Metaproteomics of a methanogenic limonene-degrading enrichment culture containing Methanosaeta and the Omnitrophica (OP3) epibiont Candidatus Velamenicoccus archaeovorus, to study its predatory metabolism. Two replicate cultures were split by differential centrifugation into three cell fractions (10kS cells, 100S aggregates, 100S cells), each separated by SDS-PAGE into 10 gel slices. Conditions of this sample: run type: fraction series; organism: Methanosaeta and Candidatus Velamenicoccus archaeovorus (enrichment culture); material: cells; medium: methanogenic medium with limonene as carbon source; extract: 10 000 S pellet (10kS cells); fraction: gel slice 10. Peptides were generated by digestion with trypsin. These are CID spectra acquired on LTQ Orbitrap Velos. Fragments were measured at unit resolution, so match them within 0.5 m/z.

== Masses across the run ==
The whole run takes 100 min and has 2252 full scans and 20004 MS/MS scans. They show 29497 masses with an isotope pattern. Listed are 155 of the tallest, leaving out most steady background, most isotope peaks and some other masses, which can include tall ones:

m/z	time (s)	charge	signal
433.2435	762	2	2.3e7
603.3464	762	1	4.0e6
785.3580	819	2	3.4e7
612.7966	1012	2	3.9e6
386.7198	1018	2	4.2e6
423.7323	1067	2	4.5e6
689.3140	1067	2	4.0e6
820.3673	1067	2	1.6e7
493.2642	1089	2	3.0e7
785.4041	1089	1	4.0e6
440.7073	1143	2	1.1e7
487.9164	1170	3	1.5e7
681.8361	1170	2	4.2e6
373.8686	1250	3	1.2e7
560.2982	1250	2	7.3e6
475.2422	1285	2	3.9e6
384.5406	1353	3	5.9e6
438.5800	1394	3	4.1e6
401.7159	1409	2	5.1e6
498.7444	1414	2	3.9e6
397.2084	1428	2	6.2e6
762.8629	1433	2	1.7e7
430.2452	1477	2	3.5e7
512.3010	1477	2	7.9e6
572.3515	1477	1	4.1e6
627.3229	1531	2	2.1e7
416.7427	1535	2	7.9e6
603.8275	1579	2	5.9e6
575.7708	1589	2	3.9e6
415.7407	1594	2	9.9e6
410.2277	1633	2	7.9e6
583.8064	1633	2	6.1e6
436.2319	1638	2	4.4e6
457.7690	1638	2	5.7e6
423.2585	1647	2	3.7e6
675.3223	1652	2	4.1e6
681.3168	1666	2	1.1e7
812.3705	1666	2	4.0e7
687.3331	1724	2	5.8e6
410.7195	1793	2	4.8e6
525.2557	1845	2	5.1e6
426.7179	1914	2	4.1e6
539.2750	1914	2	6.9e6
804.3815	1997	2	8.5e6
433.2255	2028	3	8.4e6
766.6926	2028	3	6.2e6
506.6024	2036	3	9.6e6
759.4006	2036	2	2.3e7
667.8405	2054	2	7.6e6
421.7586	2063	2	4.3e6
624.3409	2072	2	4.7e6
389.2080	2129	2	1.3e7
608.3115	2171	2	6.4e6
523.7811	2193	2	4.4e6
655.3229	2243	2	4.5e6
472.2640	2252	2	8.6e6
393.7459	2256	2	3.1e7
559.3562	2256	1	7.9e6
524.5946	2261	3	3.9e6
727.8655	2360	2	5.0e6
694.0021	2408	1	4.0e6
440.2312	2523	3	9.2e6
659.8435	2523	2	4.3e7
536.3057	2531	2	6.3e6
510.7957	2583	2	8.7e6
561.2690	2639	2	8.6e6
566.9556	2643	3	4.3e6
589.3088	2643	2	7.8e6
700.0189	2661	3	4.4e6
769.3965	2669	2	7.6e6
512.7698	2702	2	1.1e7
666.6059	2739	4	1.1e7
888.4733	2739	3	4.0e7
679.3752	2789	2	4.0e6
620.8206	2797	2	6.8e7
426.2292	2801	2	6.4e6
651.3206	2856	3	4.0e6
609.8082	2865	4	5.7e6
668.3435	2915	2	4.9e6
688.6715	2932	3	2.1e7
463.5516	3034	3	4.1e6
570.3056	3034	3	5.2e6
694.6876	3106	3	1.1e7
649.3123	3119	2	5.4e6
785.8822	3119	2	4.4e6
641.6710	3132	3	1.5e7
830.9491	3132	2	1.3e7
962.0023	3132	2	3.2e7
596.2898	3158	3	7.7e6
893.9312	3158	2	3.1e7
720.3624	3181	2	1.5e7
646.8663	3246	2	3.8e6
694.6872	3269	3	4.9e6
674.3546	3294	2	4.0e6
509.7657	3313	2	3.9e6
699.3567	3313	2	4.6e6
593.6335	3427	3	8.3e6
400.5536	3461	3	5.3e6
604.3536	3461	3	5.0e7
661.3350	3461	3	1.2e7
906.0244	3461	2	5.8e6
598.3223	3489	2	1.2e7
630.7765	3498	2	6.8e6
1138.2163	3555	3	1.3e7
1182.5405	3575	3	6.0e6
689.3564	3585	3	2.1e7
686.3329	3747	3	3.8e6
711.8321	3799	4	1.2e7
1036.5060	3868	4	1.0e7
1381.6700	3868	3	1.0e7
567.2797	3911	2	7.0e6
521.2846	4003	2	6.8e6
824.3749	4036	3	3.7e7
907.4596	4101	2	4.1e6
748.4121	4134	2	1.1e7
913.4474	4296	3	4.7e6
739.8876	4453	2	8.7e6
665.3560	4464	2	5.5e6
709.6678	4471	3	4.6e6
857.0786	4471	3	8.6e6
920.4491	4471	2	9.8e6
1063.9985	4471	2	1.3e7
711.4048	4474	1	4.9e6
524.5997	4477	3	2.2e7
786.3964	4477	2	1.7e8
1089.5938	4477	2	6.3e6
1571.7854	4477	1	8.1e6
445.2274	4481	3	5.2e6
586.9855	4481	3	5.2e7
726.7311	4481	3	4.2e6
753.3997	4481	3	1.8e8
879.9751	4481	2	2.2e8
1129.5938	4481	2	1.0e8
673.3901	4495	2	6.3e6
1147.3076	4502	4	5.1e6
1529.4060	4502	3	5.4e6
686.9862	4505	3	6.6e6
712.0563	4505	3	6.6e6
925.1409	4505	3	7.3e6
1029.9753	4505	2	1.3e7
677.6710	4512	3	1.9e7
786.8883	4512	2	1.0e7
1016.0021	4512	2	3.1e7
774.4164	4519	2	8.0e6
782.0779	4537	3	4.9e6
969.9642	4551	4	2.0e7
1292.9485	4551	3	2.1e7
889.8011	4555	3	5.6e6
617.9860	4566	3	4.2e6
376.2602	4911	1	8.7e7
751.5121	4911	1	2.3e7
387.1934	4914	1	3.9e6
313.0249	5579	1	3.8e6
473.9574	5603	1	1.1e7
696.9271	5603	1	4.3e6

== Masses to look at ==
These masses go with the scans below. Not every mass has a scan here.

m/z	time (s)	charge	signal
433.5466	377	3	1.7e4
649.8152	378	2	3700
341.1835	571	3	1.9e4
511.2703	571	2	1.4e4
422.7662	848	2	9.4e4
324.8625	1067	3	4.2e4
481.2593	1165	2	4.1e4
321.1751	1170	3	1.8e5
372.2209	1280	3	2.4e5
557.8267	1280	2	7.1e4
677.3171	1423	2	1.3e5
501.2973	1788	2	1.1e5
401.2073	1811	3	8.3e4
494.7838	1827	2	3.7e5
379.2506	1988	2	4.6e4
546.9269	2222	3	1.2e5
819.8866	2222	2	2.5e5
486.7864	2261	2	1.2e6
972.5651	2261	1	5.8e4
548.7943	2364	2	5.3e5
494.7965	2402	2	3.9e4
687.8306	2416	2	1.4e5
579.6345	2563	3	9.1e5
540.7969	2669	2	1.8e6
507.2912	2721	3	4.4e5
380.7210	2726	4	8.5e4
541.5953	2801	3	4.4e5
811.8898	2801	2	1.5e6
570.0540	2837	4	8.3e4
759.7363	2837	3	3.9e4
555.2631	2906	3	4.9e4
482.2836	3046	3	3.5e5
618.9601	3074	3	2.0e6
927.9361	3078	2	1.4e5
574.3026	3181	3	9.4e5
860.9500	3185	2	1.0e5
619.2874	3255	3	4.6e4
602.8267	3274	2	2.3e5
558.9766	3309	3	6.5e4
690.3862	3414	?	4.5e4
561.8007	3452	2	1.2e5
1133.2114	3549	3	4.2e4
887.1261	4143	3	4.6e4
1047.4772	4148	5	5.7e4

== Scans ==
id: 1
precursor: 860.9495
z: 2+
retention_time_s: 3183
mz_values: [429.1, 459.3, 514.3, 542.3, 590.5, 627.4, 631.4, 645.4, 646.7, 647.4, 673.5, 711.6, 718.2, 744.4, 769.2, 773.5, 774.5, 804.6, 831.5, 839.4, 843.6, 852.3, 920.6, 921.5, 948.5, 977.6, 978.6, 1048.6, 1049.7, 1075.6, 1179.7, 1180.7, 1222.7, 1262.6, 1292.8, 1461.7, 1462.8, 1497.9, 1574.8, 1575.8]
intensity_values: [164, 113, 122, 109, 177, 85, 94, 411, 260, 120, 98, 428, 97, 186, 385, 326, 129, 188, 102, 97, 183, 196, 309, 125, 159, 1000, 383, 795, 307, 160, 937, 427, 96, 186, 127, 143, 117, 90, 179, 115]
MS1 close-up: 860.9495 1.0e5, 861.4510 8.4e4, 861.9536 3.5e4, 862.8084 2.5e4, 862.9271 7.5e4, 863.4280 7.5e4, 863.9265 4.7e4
Interpreted peaks: 459.3 (y5) | 645.4 (y7) | 773.5 (y8) | 920.6 (y9) | 977.6 (y10) | 1048.6 (y11) | 1179.7 (y12) | 590.5 (y12^2+) | 1292.8 (y13) | 711.6 (y14^2+) | 769.2 (y15^2+) | 804.6 (y16^2+) | 429.1 (b4) | 542.3 (b5) | 673.5 (b6) | 744.4 (b7) | 948.5 (b9) | 1262.6 (b12) | 1461.7 (b15) | 1574.8 (b16) | 627.4 (y7-H2O) | 514.3 (a5) | 852.3 (parent-H2O^2+) | 774.5 (y8 isotope) | 921.5 (y9 isotope) | 978.6 (y10 isotope) | 1049.7 (y11 isotope) | 1180.7 (y12 isotope) | 1462.8 (b15 isotope) | 1575.8 (b16 isotope)
Matches:
1) LADEIMAGFKGEGAAIK, high

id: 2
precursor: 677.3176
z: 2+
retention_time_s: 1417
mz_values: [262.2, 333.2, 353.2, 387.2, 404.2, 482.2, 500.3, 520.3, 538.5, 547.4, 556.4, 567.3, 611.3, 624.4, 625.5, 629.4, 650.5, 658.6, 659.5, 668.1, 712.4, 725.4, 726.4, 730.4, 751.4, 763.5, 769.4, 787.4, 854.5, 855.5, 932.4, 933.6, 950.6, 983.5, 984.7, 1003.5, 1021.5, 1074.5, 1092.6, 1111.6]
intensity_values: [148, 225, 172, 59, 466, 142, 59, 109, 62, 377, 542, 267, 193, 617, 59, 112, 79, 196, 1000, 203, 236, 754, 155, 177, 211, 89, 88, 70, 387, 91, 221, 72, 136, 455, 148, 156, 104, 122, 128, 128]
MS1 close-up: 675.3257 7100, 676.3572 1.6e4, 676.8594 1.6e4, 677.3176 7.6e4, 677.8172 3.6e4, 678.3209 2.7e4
Interpreted peaks: 262.2 (y2) | 333.2 (y3) | 404.2 (y4) | 567.3 (y5) | 624.4 (y6) | 725.4 (y7) | 854.5 (y8) | 983.5 (y9) | 1111.6 (y10) | 556.4 (y10^2+) | 500.3 (b4) | 629.4 (b5) | 730.4 (b6) | 787.4 (b7) | 950.6 (b8) | 1021.5 (b9) | 1092.6 (b10) | 387.2 (y4-NH3) | 547.4 (y10-H2O^2+) | 353.2 (b3-H2O) | 482.2 (b4-H2O) | 611.3 (b5-H2O) | 712.4 (b6-H2O) | 769.4 (b7-H2O) | 932.4 (b8-H2O) | 1003.5 (b9-H2O) | 1074.5 (b10-H2O) | 625.5 (y6 isotope) | 726.4 (y7 isotope) | 855.5 (y8 isotope) | 984.7 (y9 isotope)
Matches:
1) EIQEETGYAASR, high

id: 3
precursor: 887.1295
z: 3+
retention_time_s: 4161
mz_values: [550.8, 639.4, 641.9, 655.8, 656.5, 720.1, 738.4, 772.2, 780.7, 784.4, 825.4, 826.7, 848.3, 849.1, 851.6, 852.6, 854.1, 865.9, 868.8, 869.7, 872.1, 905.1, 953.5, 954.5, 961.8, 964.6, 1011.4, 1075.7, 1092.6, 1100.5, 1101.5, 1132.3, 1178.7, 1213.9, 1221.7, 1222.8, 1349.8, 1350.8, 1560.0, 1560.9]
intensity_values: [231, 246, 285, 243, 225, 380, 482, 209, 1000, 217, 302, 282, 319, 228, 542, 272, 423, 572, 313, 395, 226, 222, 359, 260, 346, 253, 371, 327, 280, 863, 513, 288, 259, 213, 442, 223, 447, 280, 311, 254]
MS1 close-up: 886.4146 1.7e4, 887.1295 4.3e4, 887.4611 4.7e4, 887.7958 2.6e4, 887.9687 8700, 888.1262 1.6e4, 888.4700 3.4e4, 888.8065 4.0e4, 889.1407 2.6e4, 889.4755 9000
Interpreted peaks: 639.4 (y5) | 738.4 (y6) | 851.6 (y7) | 964.6 (y8) | 1092.6 (y9) | 1221.7 (y10) | 1349.8 (y11) | 1560.0 (y13) | 780.7 (y13^2+) | 854.1 (y14^2+) | 825.4 (b7) | 953.5 (b8) | 1100.5 (b9) | 550.8 (b9^2+) | 655.8 (b11^2+) | 720.1 (b12^2+) | 784.4 (b13^2+) | 848.3 (b14^2+) | 905.1 (b15^2+) | 961.8 (b16^2+) | 1011.4 (b17^2+) | 1075.7 (b18^2+) | 1132.3 (b19^2+) | 1213.9 (b20^2+) | 852.6 (y7 isotope) | 954.5 (b8 isotope) | 1101.5 (b9 isotope) | 1222.8 (y10 isotope) | 1350.8 (y11 isotope) | 1560.9 (y13 isotope)
Matches:
1) LPDRDDIQM[Oxidation]PIQEQLIVELYSK, high

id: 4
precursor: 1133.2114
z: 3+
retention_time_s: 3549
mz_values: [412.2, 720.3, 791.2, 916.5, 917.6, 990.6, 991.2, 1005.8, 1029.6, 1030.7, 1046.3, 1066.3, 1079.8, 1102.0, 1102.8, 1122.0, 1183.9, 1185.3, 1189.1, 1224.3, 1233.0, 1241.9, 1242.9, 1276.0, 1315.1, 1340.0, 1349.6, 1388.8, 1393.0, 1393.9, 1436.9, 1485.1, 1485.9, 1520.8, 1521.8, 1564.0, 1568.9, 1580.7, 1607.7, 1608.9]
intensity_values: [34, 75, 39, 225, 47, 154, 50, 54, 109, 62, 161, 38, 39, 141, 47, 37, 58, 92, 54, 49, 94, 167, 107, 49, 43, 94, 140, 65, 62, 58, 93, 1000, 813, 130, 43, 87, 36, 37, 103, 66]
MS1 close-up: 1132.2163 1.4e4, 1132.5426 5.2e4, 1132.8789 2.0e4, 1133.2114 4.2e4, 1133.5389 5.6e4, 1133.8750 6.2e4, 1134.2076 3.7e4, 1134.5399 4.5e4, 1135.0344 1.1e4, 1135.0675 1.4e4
Interpreted peaks: no assignments
Matches: no reliable match

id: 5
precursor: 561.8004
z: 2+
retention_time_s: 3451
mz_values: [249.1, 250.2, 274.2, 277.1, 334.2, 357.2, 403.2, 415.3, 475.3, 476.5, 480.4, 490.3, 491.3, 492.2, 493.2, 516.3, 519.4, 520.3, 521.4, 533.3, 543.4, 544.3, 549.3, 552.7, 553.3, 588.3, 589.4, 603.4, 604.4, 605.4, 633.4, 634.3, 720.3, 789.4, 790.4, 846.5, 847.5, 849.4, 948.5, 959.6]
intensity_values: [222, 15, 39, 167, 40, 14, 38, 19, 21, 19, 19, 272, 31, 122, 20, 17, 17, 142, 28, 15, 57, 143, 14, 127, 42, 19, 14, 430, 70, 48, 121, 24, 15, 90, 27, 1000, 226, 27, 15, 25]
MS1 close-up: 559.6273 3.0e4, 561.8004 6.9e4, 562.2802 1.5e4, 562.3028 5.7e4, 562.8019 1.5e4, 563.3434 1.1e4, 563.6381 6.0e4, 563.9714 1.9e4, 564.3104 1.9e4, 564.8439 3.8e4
Interpreted peaks: 274.2 (y2) | 403.2 (y3) | 490.3 (y4) | 603.4 (y5) | 789.4 (y6) | 846.5 (y7) | 959.6 (y8) | 277.1 (b2) | 334.2 (b3) | 520.3 (b4) | 633.4 (b5) | 849.4 (b7) | 948.5 (b8) | 249.1 (a2) | 492.2 (a4) | 552.7 (parent-H2O^2+) | 491.3 (y4 isotope) | 521.4 (b4 isotope) | 604.4 (y5 isotope) | 634.3 (b5 isotope) | 790.4 (y6 isotope) | 847.5 (y7 isotope)
Matches:
1) YLGWLSEVR, high

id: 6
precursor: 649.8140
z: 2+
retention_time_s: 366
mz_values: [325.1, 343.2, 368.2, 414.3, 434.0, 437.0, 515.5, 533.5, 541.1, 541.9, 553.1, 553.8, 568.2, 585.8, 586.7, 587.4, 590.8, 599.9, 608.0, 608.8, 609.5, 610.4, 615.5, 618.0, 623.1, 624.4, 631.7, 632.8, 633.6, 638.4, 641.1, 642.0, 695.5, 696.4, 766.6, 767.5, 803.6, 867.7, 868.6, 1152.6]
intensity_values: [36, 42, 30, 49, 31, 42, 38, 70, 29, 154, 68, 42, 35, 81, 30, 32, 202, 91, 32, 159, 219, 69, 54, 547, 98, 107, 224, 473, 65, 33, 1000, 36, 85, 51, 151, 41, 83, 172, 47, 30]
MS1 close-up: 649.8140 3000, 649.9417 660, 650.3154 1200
Interpreted peaks: 624.4 (y5) | 695.5 (y6) | 766.6 (y7) | 867.7 (y8) | 541.9 (y11^2+) | 1152.6 (b12) | 343.2 (b4-H2O) | 414.3 (b5-H2O) | 515.5 (b6-H2O) | 587.4 (b7-NH3) | 641.1 (parent-H2O^2+) | 767.5 (y7 isotope) | 868.6 (y8 isotope)
Matches:
1) ESSGATAATM[Oxidation]TKK, high

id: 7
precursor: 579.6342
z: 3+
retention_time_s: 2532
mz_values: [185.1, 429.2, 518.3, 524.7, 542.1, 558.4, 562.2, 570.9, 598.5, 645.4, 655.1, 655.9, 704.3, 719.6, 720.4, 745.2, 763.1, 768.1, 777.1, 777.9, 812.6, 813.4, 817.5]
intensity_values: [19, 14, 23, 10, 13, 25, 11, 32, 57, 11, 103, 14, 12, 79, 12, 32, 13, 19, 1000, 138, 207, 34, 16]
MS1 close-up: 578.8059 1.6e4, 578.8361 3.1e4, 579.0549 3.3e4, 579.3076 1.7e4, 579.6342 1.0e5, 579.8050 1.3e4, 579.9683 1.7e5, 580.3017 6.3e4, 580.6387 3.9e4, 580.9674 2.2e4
Relative to scan 1, the neutral mass is about 16.00 Da heavier. Recurring here: scan 1's b4 and y7. Shifted by that mass, divided by the ion's charge: scan 1's y12^2+ to 598.5, y14^2+ to 719.6, y15^2+ to 777.1, y16^2+ to 812.6.
Interpreted peaks: 645.4 (y7) | 598.5 (y12^2+) | 655.1 (y13^2+) | 719.6 (y14^2+) | 777.1 (y15^2+) | 518.3 (y15^3+) | 812.6 (y16^2+) | 185.1 (b2) | 429.2 (b4)
Matches:
1) LADEIM[Oxidation]AGFKGEGAAIK, high

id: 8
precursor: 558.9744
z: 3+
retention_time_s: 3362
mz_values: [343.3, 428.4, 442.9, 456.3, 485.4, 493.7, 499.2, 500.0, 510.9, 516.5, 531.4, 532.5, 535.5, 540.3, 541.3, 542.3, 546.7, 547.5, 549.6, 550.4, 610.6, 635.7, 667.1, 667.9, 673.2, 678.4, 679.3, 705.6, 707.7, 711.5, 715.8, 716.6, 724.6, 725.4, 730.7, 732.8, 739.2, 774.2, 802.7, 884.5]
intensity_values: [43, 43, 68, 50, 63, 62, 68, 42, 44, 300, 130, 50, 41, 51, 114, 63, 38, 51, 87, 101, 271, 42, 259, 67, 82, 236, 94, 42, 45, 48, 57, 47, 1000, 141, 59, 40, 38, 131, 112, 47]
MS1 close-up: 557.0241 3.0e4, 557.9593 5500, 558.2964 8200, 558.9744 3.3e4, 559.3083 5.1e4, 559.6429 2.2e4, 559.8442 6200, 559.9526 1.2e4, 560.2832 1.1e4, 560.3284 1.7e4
Interpreted peaks: 531.4 (y5) | 678.4 (y6) | 610.6 (y11^2+) | 667.1 (y12^2+) | 724.6 (y13^2+) | 774.2 (y14^2+) | 516.5 (y14^3+) | 802.7 (y15^2+) | 343.3 (b4) | 456.3 (b5) | 884.5 (b9) | 442.9 (b9^2+) | 532.5 (y5 isotope) | 679.3 (y6 isotope)
Matches:
1) AGVDIDKANLFVDGIK, high

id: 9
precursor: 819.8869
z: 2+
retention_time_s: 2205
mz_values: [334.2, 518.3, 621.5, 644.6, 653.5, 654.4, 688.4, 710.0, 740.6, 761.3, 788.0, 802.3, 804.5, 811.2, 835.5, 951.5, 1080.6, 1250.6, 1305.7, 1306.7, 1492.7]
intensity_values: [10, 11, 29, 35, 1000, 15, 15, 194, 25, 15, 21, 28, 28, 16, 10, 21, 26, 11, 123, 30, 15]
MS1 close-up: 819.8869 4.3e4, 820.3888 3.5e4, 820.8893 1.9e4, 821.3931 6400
Interpreted peaks: 518.3 (y4) | 804.5 (y7) | 951.5 (y8) | 1080.6 (y9) | 1305.7 (y11) | 653.5 (y11^2+) | 710.0 (y12^2+) | 334.2 (b3) | 688.4 (b6) | 835.5 (b7) | 1250.6 (b11) | 1492.7 (b13) | 644.6 (y11-H2O^2+) | 1306.7 (y11 isotope)
Matches:
1) GYLPQEM[Oxidation]SAQELEK, high

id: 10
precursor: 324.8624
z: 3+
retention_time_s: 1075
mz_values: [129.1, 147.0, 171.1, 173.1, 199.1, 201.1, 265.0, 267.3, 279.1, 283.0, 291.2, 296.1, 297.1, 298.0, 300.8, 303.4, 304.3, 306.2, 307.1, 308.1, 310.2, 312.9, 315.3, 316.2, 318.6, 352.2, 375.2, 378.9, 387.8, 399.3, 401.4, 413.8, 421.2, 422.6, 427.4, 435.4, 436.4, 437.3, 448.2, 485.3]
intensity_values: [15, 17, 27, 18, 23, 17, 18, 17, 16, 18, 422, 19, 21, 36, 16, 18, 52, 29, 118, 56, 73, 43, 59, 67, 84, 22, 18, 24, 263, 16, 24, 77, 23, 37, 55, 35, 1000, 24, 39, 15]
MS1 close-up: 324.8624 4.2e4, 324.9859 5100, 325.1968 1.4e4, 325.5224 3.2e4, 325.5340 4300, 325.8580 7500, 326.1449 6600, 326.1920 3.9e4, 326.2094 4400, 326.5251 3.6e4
Interpreted peaks: 387.8 (y7^2+) | 436.4 (y8^2+) | 199.1 (b2) | 413.8 (b8^2+)
Matches:
1) TPASLKIDK, fairly high

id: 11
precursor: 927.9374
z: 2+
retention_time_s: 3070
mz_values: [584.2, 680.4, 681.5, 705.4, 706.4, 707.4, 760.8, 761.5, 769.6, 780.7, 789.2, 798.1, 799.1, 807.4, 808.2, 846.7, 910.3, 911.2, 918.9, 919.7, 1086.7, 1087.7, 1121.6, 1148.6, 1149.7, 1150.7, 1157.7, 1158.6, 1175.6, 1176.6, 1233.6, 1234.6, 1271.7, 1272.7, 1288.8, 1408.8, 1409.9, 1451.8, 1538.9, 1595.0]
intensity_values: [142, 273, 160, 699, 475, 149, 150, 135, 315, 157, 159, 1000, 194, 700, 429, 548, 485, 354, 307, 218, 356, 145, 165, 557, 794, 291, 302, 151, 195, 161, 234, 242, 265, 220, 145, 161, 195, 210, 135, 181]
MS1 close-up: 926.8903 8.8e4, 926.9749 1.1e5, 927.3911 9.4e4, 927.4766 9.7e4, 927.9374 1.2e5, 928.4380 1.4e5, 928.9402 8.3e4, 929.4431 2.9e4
Interpreted peaks: 1086.7 (y10) | 1157.7 (y11) | 1408.8 (y13) | 1595.0 (y15) | 798.1 (y15^2+) | 846.7 (y16^2+) | 584.2 (b5) | 1175.6 (b11) | 1288.8 (b12) | 1451.8 (b13) | 1538.9 (b14) | 789.2 (y15-H2O^2+) | 680.4 (y6 or b6-H2O) | 769.6 (b7 or y14^2+) | 1271.7 (y12 or b12-NH3) | 918.9 (parent-H2O^2+) | 1087.7 (y10 isotope) | 1176.6 (b11 isotope)
Matches:
1) YPGEHNAGSFDLYSLGK, high

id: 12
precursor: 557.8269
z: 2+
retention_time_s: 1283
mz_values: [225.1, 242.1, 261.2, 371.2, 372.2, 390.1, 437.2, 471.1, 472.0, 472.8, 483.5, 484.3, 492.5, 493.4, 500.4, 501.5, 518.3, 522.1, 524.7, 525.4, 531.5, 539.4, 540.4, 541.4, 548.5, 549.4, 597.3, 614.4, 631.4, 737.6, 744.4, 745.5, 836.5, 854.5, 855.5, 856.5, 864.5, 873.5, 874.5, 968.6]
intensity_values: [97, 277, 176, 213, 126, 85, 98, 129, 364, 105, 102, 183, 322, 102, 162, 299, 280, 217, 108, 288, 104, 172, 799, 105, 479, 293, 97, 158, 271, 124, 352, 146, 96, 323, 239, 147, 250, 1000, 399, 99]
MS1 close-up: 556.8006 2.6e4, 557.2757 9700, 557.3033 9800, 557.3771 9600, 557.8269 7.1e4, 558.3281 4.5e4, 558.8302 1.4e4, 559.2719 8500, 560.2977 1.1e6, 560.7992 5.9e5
Interpreted peaks: 261.2 (y2) | 390.1 (y3) | 518.3 (y4) | 631.4 (y5) | 744.4 (y6) | 873.5 (y7) | 437.2 (y7^2+) | 501.5 (y8^2+) | 242.1 (b2) | 371.2 (b3) | 484.3 (b4) | 597.3 (b5) | 854.5 (b7) | 968.6 (b8) | 225.1 (b2-NH3) | 836.5 (b7-H2O) | 548.5 (parent-H2O^2+) | 745.5 (y6 isotope) | 874.5 (y7 isotope)
Matches:
1) LQELIKENK, high

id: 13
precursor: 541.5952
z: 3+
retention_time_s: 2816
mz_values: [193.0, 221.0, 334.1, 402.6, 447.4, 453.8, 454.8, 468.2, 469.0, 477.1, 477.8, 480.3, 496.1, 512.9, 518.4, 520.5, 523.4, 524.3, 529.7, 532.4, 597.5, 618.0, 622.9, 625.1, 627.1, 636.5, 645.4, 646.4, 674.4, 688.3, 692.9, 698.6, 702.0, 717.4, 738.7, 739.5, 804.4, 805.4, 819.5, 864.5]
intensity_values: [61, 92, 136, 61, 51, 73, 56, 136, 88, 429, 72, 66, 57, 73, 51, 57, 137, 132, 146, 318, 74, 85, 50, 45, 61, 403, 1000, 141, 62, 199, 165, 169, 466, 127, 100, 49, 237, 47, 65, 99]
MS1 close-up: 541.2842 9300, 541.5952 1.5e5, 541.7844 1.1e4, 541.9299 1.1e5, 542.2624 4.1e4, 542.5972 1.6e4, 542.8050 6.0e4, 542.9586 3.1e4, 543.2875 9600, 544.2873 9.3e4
Relative to scan 9, the neutral mass is about 16.00 Da lighter. The peaks in common include scan 9's b3, b6, y4 and y7. Shifted by that mass, divided by the ion's charge: scan 9's b7 to 819.5, y11^2+ to 645.4, y12^2+ to 702.0.
Interpreted peaks: 518.4 (y4) | 646.4 (y5) | 717.4 (y6) | 804.4 (y7) | 402.6 (y7^2+) | 468.2 (y8^2+) | 645.4 (y11^2+) | 702.0 (y12^2+) | 221.0 (b2) | 334.1 (b3) | 688.3 (b6) | 819.5 (b7) | 453.8 (b8^2+) | 618.0 (b11^2+) | 674.4 (b12^2+) | 738.7 (b13^2+) | 636.5 (y11-H2O^2+) | 692.9 (y12-H2O^2+) | 480.3 (b9-H2O^2+) | 805.4 (y7 isotope)
Matches:
1) GYLPQEMSAQELEK, high

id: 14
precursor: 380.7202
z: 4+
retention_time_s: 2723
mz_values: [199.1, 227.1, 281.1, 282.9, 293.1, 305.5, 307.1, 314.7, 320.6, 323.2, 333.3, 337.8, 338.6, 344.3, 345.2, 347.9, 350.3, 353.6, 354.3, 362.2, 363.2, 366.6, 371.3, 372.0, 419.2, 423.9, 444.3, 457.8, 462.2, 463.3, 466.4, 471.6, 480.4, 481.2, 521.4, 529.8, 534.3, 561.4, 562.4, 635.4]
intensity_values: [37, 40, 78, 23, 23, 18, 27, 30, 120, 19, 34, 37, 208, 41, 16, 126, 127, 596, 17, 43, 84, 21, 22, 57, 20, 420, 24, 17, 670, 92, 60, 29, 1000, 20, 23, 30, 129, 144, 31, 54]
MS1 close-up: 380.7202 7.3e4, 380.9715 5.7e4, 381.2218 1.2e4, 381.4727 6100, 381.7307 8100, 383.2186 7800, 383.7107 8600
Interpreted peaks: 333.3 (y3) | 462.2 (y4) | 561.4 (y5) | 337.8 (y6^2+) | 635.4 (b5) | 423.9 (b7^2+) | 480.4 (b8^2+) | 320.6 (b8^3+) | 353.6 (b9^3+) | 444.3 (y4-H2O) | 463.3 (y4 isotope) | 562.4 (y5 isotope)
Matches:
1) RHDLIPNLVESVK, high

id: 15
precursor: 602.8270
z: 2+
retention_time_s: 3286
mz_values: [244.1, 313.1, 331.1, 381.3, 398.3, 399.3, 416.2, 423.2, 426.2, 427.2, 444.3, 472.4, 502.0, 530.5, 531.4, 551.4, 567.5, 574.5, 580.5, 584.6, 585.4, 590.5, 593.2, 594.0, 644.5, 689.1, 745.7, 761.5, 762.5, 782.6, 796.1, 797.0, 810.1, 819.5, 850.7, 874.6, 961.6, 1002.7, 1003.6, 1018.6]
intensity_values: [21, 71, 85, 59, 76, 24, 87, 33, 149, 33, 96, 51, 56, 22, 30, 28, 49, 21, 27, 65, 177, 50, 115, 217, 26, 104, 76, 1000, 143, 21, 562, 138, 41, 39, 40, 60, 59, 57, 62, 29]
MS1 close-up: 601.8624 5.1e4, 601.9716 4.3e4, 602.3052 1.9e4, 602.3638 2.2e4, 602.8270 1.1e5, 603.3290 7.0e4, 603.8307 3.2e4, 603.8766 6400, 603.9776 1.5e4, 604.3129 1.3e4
Interpreted peaks: 423.2 (y3) | 551.4 (y4) | 761.5 (y6) | 381.3 (y6^2+) | 874.6 (y7) | 961.6 (y8) | 1018.6 (y9) | 244.1 (b2) | 331.1 (b3) | 444.3 (b4) | 782.6 (b7) | 313.1 (b3-H2O) | 426.2 (b4-H2O) | 416.2 (a4) | 1002.7 (a9) | 594.0 (parent-H2O^2+) | 762.5 (y6 isotope)
Matches:
1) WGSIPLQTFR, high

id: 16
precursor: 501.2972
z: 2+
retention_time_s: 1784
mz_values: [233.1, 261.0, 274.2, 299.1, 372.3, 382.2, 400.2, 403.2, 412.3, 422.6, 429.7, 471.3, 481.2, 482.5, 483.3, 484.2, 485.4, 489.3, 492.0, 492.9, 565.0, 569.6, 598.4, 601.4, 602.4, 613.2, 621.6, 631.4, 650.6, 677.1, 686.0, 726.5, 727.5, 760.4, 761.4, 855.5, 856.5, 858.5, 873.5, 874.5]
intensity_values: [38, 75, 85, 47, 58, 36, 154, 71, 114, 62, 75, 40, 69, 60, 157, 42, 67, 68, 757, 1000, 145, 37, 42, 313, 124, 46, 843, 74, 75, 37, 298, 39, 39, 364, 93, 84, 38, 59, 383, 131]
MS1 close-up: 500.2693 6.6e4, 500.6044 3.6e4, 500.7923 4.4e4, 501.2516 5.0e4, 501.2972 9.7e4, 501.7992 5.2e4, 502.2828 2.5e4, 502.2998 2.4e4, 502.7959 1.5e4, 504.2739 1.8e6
Interpreted peaks: 631.4 (y5) | 760.4 (y6) | 873.5 (y7) | 726.5 (b6) | 855.5 (b7) | 485.4 (y4-NH3) | 483.3 (b4-NH3) | 492.0 (parent-H2O^2+) | 761.4 (y6 isotope) | 874.5 (y7 isotope)
Matches:
1) KIEELLEK, high

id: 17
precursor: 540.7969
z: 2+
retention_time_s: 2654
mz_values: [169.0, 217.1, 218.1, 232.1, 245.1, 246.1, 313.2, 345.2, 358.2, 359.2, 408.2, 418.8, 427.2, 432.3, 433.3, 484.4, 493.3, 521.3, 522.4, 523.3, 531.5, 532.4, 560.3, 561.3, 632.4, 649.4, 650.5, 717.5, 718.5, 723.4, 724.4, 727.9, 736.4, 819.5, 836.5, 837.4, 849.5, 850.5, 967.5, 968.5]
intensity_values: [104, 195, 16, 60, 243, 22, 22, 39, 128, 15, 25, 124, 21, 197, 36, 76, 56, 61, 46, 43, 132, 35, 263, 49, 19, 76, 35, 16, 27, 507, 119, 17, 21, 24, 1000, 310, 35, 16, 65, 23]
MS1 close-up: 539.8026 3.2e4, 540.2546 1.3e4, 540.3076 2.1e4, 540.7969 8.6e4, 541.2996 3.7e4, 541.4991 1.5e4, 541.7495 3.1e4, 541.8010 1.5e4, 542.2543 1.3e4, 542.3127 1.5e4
Interpreted peaks: 232.1 (y2) | 345.2 (y3) | 432.3 (y4) | 560.3 (y5) | 723.4 (y6) | 836.5 (y7) | 418.8 (y7^2+) | 967.5 (y8) | 484.4 (y8^2+) | 245.1 (b2) | 358.2 (b3) | 521.3 (b4) | 649.4 (b5) | 736.4 (b6) | 849.5 (b7) | 819.5 (y7-NH3) | 632.4 (b5-NH3) | 718.5 (b6-H2O) | 217.1 (a2) | 493.3 (a4) | 531.5 (parent-H2O^2+) | 359.2 (b3 isotope) | 433.3 (y4 isotope) | 561.3 (y5 isotope) | 650.5 (b5 isotope) | 724.4 (y6 isotope) | 837.4 (y7 isotope) | 850.5 (b7 isotope) | 968.5 (y8 isotope)
Matches:
1) IMLYQSLGR, high

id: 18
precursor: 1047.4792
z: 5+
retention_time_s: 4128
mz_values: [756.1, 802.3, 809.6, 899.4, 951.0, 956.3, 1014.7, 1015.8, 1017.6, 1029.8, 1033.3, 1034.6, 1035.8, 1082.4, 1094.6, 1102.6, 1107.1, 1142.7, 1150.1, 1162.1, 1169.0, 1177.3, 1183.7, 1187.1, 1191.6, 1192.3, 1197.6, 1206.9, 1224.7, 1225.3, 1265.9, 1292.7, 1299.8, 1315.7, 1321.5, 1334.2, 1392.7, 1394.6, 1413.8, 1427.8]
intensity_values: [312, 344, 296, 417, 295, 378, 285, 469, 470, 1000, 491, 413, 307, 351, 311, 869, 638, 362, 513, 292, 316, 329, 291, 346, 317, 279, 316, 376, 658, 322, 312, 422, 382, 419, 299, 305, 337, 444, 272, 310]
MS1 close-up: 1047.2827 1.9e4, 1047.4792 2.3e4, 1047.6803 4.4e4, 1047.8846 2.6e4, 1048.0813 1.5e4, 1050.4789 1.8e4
Interpreted peaks: no assignments
Matches: unknown

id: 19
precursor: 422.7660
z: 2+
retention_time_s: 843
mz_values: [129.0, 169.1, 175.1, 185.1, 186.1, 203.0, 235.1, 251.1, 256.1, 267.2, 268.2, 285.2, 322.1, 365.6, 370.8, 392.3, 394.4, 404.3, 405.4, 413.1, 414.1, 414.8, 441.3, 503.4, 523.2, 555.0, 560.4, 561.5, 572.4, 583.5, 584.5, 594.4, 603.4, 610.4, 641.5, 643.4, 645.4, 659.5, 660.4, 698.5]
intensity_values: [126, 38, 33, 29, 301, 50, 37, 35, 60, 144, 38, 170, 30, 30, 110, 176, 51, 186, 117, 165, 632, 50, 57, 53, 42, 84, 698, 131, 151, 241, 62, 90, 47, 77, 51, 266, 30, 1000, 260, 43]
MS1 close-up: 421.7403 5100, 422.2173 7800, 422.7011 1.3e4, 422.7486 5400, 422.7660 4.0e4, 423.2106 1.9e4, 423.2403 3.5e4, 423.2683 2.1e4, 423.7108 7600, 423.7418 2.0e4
Interpreted peaks: 404.3 (y4) | 503.4 (y5) | 560.4 (y6) | 659.5 (y7) | 394.4 (y8^2+) | 186.1 (b2) | 285.2 (b3) | 441.3 (b5) | 698.5 (b8) | 169.1 (b2-NH3) | 267.2 (b3-H2O) | 414.1 (parent-H2O^2+) | 561.5 (y6 isotope) | 660.4 (y7 isotope)
Matches:
1) GKVGVSLGK, high

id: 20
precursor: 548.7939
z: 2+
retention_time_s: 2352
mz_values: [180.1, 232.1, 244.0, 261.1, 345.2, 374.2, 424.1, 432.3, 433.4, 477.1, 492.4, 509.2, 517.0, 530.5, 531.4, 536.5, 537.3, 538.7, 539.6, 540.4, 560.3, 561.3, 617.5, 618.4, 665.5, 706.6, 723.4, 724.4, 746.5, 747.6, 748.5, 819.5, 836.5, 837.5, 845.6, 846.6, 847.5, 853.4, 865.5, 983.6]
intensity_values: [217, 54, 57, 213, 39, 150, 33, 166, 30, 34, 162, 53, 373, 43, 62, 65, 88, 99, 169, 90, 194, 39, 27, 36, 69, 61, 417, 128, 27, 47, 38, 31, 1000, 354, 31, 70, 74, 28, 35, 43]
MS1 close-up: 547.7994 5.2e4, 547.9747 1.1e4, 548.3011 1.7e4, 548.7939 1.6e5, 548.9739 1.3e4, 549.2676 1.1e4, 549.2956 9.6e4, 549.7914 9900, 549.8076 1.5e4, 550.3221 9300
Against scan 17, the neutral mass is about 15.99 Da heavier. Recurring here: scan 17's y2, y3, y4, y5, y6 and y7. Shifted by that mass: that scan's b2 to 261.1, b3 to 374.2, b4 to 537.3, b5 to 665.5, b7 to 865.5.
Interpreted peaks: 232.1 (y2) | 345.2 (y3) | 432.3 (y4) | 560.3 (y5) | 723.4 (y6) | 836.5 (y7) | 983.6 (y8) | 492.4 (y8^2+) | 261.1 (b2) | 374.2 (b3) | 537.3 (b4) | 665.5 (b5) | 865.5 (b7) | 819.5 (y7-NH3) | 847.5 (b7-H2O) | 509.2 (a4) | 433.4 (y4 isotope) | 561.3 (y5 isotope) | 724.4 (y6 isotope) | 837.5 (y7 isotope)
Matches:
1) IM[Oxidation]LYQSLGR, high

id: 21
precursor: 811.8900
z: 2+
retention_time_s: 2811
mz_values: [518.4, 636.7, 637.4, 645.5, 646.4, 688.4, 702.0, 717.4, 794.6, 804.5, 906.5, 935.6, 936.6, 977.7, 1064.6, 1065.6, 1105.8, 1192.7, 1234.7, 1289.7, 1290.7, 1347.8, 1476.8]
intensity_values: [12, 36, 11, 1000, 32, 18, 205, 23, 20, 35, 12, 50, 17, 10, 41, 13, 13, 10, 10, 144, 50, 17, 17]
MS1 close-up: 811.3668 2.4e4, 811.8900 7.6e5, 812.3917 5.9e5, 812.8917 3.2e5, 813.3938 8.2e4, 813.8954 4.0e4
Same neutral mass as scan 13, in a different charge state and at about the same time. Recurring here: that scan's b6, y4, y6, y7, y11^2+ and y12^2+.
Interpreted peaks: 518.4 (y4) | 717.4 (y6) | 804.5 (y7) | 935.6 (y8) | 1064.6 (y9) | 1289.7 (y11) | 645.5 (y11^2+) | 702.0 (y12^2+) | 688.4 (b6) | 906.5 (b8) | 1234.7 (b11) | 1347.8 (b12) | 1476.8 (b13) | 636.7 (y11-H2O^2+) | 936.6 (y8 isotope) | 1065.6 (y9 isotope) | 1290.7 (y11 isotope)
Matches:
1) GYLPQEMSAQELEK, high

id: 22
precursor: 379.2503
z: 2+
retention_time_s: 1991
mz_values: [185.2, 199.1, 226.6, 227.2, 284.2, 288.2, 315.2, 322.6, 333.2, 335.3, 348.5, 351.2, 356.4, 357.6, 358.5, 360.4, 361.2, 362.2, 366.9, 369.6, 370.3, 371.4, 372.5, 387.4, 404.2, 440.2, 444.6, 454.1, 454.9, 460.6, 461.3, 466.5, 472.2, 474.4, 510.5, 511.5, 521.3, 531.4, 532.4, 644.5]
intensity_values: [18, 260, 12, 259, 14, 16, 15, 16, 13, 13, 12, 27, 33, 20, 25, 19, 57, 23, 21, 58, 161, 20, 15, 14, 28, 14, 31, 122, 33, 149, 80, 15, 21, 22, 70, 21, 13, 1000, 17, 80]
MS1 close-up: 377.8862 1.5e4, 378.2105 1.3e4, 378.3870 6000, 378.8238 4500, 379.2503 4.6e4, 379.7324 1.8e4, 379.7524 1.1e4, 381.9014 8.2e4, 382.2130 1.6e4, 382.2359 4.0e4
Interpreted peaks: 474.4 (y4) | 531.4 (y5) | 644.5 (y6) | 227.2 (b2) | 199.1 (a2) | 532.4 (y5 isotope)
Matches:
1) ILGSVLR, fairly high

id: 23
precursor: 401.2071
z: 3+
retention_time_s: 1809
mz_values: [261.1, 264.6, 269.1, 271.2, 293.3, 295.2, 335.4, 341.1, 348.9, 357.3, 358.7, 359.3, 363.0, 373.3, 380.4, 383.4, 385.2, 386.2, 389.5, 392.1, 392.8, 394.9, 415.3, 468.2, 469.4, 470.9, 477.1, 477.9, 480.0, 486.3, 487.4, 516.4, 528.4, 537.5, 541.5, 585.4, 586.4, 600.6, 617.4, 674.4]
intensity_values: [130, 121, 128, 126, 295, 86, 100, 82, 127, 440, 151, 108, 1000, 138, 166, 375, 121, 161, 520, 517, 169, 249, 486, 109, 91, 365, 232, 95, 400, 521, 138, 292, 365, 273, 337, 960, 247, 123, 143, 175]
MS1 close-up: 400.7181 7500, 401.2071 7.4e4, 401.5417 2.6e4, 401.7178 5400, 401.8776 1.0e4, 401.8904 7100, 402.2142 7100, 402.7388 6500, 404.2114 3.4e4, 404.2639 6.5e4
Interpreted peaks: 415.3 (y3) | 528.4 (y4) | 585.4 (y5) | 293.3 (y5^2+) | 480.0 (y8^2+) | 363.0 (y9^3+) | 373.3 (b3) | 486.3 (b4) | 617.4 (b5) | 674.4 (b6) | 487.4 (b4 isotope) | 586.4 (y5 isotope)
Matches:
1) DKEIMGLMHK, high

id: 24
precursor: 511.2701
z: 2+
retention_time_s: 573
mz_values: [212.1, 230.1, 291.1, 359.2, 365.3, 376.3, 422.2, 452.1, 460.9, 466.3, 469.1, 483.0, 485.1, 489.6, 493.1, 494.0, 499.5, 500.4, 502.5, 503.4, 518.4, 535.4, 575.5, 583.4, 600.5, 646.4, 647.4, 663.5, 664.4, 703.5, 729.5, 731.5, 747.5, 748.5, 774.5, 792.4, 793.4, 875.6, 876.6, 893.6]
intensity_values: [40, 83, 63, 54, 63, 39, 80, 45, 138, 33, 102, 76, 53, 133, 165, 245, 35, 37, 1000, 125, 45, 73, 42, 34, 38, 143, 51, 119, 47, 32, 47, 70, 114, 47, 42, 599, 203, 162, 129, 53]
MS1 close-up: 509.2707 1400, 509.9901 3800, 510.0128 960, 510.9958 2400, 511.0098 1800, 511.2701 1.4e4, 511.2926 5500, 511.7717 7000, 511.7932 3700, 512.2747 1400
Interpreted peaks: 291.1 (y3) | 422.2 (y4) | 535.4 (y5) | 663.5 (y6) | 792.4 (y7) | 460.9 (y8^2+) | 230.1 (b2) | 359.2 (b3) | 600.5 (b5) | 731.5 (b6) | 875.6 (b8) | 518.4 (y5-NH3) | 646.4 (y6-NH3) | 774.5 (y7-H2O) | 212.1 (b2-H2O) | 469.1 (b4-H2O) | 583.4 (b5-NH3) | 703.5 (a6) | 502.5 (parent-H2O^2+) | 647.4 (y6-NH3 isotope) | 664.4 (y6 isotope) | 793.4 (y7 isotope)
Matches:
1) TKEQIMSGK, high

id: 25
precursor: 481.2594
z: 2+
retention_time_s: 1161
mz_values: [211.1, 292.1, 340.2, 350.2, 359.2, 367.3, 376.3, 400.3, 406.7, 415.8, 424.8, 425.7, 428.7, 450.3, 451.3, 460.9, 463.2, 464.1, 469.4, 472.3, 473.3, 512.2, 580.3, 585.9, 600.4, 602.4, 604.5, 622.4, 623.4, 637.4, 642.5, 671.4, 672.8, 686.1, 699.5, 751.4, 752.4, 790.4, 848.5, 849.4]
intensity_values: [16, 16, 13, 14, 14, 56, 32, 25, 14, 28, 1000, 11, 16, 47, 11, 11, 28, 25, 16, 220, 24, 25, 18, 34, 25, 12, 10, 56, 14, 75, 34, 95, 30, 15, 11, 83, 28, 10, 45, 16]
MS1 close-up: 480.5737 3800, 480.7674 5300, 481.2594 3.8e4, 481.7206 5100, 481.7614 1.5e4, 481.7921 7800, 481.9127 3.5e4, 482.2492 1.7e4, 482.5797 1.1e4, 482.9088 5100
Interpreted peaks: 450.3 (y3) | 751.4 (y6) | 376.3 (y6^2+) | 848.5 (y7) | 424.8 (y7^2+) | 512.2 (b5) | 367.3 (y6-H2O^2+) | 415.8 (y7-H2O^2+) | 472.3 (parent-H2O^2+) | 451.3 (y3 isotope) | 752.4 (y6 isotope) | 849.4 (y7 isotope)
Matches:
1) IPEGDKFR, fairly high

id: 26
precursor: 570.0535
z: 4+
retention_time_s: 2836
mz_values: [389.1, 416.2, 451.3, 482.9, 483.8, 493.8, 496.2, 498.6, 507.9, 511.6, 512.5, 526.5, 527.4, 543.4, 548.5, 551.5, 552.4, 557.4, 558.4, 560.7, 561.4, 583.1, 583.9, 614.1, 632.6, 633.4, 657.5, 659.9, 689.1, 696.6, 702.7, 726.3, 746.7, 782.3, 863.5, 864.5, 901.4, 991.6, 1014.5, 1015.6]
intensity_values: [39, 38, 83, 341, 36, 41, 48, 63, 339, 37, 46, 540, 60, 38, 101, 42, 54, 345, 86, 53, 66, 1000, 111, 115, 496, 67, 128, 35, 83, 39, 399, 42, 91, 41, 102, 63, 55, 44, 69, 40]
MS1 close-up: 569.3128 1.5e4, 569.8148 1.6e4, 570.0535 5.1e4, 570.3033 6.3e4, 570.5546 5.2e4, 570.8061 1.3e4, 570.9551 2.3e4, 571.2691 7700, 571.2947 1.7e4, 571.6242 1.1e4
Interpreted peaks: 482.9 (y8^2+) | 526.5 (y9^2+) | 583.1 (y10^2+) | 632.6 (y11^2+) | 689.1 (y12^2+) | 746.7 (y13^2+) | 702.7 (y18^3+) | 901.4 (b8) | 451.3 (b8^2+) | 1014.5 (b9) | 507.9 (b9^2+) | 557.4 (b10^2+) | 614.1 (b11^2+) | 657.5 (b12^2+) | 548.5 (b10-H2O^2+) | 1015.6 (b9 isotope)
Matches:
1) TAQREEADLVLSGSLVNYRR, high

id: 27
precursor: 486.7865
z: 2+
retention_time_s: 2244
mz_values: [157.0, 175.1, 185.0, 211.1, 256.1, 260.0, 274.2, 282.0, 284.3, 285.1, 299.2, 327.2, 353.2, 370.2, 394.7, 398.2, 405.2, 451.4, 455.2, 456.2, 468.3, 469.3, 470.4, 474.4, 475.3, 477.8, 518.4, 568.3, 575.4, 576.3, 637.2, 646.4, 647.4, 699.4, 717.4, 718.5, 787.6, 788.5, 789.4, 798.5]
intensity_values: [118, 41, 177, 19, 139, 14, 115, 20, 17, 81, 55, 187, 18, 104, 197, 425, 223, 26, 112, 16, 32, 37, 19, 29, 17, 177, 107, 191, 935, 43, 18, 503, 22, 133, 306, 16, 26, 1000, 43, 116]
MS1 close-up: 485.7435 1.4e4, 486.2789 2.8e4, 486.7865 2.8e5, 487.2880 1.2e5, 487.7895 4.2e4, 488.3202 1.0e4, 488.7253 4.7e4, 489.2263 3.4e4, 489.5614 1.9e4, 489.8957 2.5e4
Interpreted peaks: 175.1 (y1) | 274.2 (y2) | 405.2 (y3) | 518.4 (y4) | 575.4 (y5) | 646.4 (y6) | 717.4 (y7) | 788.5 (y8) | 394.7 (y8^2+) | 451.4 (y9^2+) | 185.0 (b2) | 256.1 (b3) | 327.2 (b4) | 398.2 (b5) | 455.2 (b6) | 568.3 (b7) | 699.4 (b8) | 798.5 (b9) | 299.2 (a4) | 370.2 (a5) | 157.0 (a2 or y1-H2O) | 477.8 (parent-H2O^2+) | 456.2 (b6 isotope) | 576.3 (y5 isotope) | 647.4 (y6 isotope) | 718.5 (y7 isotope) | 789.4 (y8 isotope)
Matches:
1) AIAAAGLMVR, high

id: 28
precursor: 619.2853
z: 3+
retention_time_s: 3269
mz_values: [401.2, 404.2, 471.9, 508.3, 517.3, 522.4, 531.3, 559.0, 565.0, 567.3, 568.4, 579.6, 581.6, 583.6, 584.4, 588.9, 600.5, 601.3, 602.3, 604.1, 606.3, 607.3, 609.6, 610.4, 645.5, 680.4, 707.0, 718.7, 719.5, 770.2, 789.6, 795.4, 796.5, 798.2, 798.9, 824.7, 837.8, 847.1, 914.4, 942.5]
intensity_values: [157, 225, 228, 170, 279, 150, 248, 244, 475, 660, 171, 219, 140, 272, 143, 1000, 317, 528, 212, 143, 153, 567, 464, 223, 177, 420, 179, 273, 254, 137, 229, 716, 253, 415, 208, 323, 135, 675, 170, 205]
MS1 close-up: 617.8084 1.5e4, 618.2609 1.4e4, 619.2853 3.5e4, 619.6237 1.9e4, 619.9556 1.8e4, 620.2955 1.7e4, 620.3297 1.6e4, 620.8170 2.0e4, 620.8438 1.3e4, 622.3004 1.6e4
Interpreted peaks: 404.2 (y4) | 567.3 (y5) | 680.4 (y6) | 795.4 (y7) | 942.5 (y8) | 471.9 (y8^2+) | 579.6 (y11^2+) | 798.2 (y15^2+) | 847.1 (y16^2+) | 565.0 (y16^3+) | 914.4 (b9) | 531.3 (b10^2+) | 588.9 (b11^2+) | 645.5 (b12^2+) | 522.4 (b10-H2O^2+) | 568.4 (y5 isotope) | 796.5 (y7 isotope)
Matches:
1) YPGEHN[Deamidated]AGSFDLYSLGK, fairly high

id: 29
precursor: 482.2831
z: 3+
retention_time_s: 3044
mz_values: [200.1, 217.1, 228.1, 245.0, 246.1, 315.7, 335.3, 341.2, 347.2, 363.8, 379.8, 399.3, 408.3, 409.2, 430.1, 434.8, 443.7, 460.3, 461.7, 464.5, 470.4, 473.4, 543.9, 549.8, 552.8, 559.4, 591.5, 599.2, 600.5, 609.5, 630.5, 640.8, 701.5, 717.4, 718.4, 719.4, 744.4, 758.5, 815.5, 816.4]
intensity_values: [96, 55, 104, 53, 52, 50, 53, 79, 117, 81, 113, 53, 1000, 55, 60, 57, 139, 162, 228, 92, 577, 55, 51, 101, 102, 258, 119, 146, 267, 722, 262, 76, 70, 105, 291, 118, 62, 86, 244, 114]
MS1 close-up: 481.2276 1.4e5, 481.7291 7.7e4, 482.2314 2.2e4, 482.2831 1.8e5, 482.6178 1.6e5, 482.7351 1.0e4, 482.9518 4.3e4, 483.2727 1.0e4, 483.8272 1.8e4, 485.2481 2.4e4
Interpreted peaks: no assignments
Matches: no peptide assigned

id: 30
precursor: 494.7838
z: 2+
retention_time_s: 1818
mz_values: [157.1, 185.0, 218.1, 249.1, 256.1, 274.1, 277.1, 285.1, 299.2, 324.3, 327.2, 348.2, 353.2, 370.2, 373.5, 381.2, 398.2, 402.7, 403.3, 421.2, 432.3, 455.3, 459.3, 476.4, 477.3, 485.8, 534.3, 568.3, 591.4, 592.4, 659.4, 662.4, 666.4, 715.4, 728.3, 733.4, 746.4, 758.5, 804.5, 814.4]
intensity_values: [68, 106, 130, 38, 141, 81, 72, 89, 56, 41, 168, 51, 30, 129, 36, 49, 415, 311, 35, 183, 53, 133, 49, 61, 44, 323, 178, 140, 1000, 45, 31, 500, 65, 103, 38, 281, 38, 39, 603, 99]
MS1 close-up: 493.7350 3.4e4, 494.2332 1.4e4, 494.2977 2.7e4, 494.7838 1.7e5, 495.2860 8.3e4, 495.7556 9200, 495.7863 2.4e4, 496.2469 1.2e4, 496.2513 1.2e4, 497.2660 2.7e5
Compared with scan 27, the neutral mass is about 15.99 Da heavier. Shared peaks include that scan's b2, b3, b4, b5, b6, b7 and y2. Moved by the same mass: scan 27's b8 to 715.4, b9 to 814.4, y3 to 421.2, y4 to 534.3, y5 to 591.4.
Interpreted peaks: 274.1 (y2) | 421.2 (y3) | 534.3 (y4) | 591.4 (y5) | 662.4 (y6) | 733.4 (y7) | 804.5 (y8) | 402.7 (y8^2+) | 459.3 (y9^2+) | 185.0 (b2) | 256.1 (b3) | 327.2 (b4) | 398.2 (b5) | 455.3 (b6) | 568.3 (b7) | 715.4 (b8) | 814.4 (b9) | 381.2 (b5-NH3) | 299.2 (a4) | 370.2 (a5) | 485.8 (parent-H2O^2+) | 592.4 (y5 isotope)
Matches:
1) AIAAAGLM[Oxidation]VR, high

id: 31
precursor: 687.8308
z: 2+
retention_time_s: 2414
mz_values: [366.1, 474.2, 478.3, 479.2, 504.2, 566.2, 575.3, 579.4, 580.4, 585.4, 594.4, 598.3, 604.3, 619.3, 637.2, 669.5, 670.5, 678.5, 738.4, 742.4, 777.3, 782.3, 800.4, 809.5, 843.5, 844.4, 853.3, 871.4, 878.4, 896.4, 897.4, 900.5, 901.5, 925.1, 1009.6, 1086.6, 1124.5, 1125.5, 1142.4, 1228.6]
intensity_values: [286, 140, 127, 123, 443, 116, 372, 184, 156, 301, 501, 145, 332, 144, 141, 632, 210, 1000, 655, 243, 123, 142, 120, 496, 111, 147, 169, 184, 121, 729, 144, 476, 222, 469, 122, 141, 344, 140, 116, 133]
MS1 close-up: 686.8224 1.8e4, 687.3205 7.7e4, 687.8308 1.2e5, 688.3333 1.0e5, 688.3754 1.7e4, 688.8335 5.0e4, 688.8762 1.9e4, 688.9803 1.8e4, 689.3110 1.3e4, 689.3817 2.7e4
Interpreted peaks: no assignments
Matches: no peptide assigned

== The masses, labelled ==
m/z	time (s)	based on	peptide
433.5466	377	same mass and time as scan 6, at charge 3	ESSGATAATM[Oxidation]TKK
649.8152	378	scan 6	ESSGATAATM[Oxidation]TKK
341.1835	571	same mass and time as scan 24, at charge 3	TKEQIMSGK
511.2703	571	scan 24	TKEQIMSGK
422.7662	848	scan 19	GKVGVSLGK
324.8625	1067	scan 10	TPASLKIDK
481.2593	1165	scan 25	IPEGDKFR
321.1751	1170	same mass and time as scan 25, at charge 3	IPEGDKFR
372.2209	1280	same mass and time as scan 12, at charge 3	LQELIKENK
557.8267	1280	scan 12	LQELIKENK
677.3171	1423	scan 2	EIQEETGYAASR
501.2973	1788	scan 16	KIEELLEK
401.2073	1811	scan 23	DKEIMGLMHK
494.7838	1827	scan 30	AIAAAGLM[Oxidation]VR
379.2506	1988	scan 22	ILGSVLR
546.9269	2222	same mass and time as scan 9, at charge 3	GYLPQEM[Oxidation]SAQELEK
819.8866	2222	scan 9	GYLPQEM[Oxidation]SAQELEK
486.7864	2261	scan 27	AIAAAGLMVR
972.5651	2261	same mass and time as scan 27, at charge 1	AIAAAGLMVR
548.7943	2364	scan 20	IM[Oxidation]LYQSLGR
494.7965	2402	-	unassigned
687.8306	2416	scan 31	unassigned
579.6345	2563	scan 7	LADEIM[Oxidation]AGFKGEGAAIK
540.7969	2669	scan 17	IMLYQSLGR
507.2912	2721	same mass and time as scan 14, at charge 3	RHDLIPNLVESVK
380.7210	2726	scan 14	RHDLIPNLVESVK
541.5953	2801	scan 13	GYLPQEMSAQELEK
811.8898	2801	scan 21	GYLPQEMSAQELEK
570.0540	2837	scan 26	TAQREEADLVLSGSLVNYRR
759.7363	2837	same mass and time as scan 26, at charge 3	TAQREEADLVLSGSLVNYRR
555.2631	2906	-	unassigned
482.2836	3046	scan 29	unassigned
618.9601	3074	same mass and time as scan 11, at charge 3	YPGEHNAGSFDLYSLGK
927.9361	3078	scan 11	YPGEHNAGSFDLYSLGK
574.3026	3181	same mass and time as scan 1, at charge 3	LADEIMAGFKGEGAAIK
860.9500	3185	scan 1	LADEIMAGFKGEGAAIK
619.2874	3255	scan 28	YPGEHN[Deamidated]AGSFDLYSLGK
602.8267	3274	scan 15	WGSIPLQTFR
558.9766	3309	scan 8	AGVDIDKANLFVDGIK
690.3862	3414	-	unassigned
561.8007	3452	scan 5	YLGWLSEVR
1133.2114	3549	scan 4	unassigned
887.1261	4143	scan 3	LPDRDDIQM[Oxidation]PIQEQLIVELYSK
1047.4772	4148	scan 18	unassigned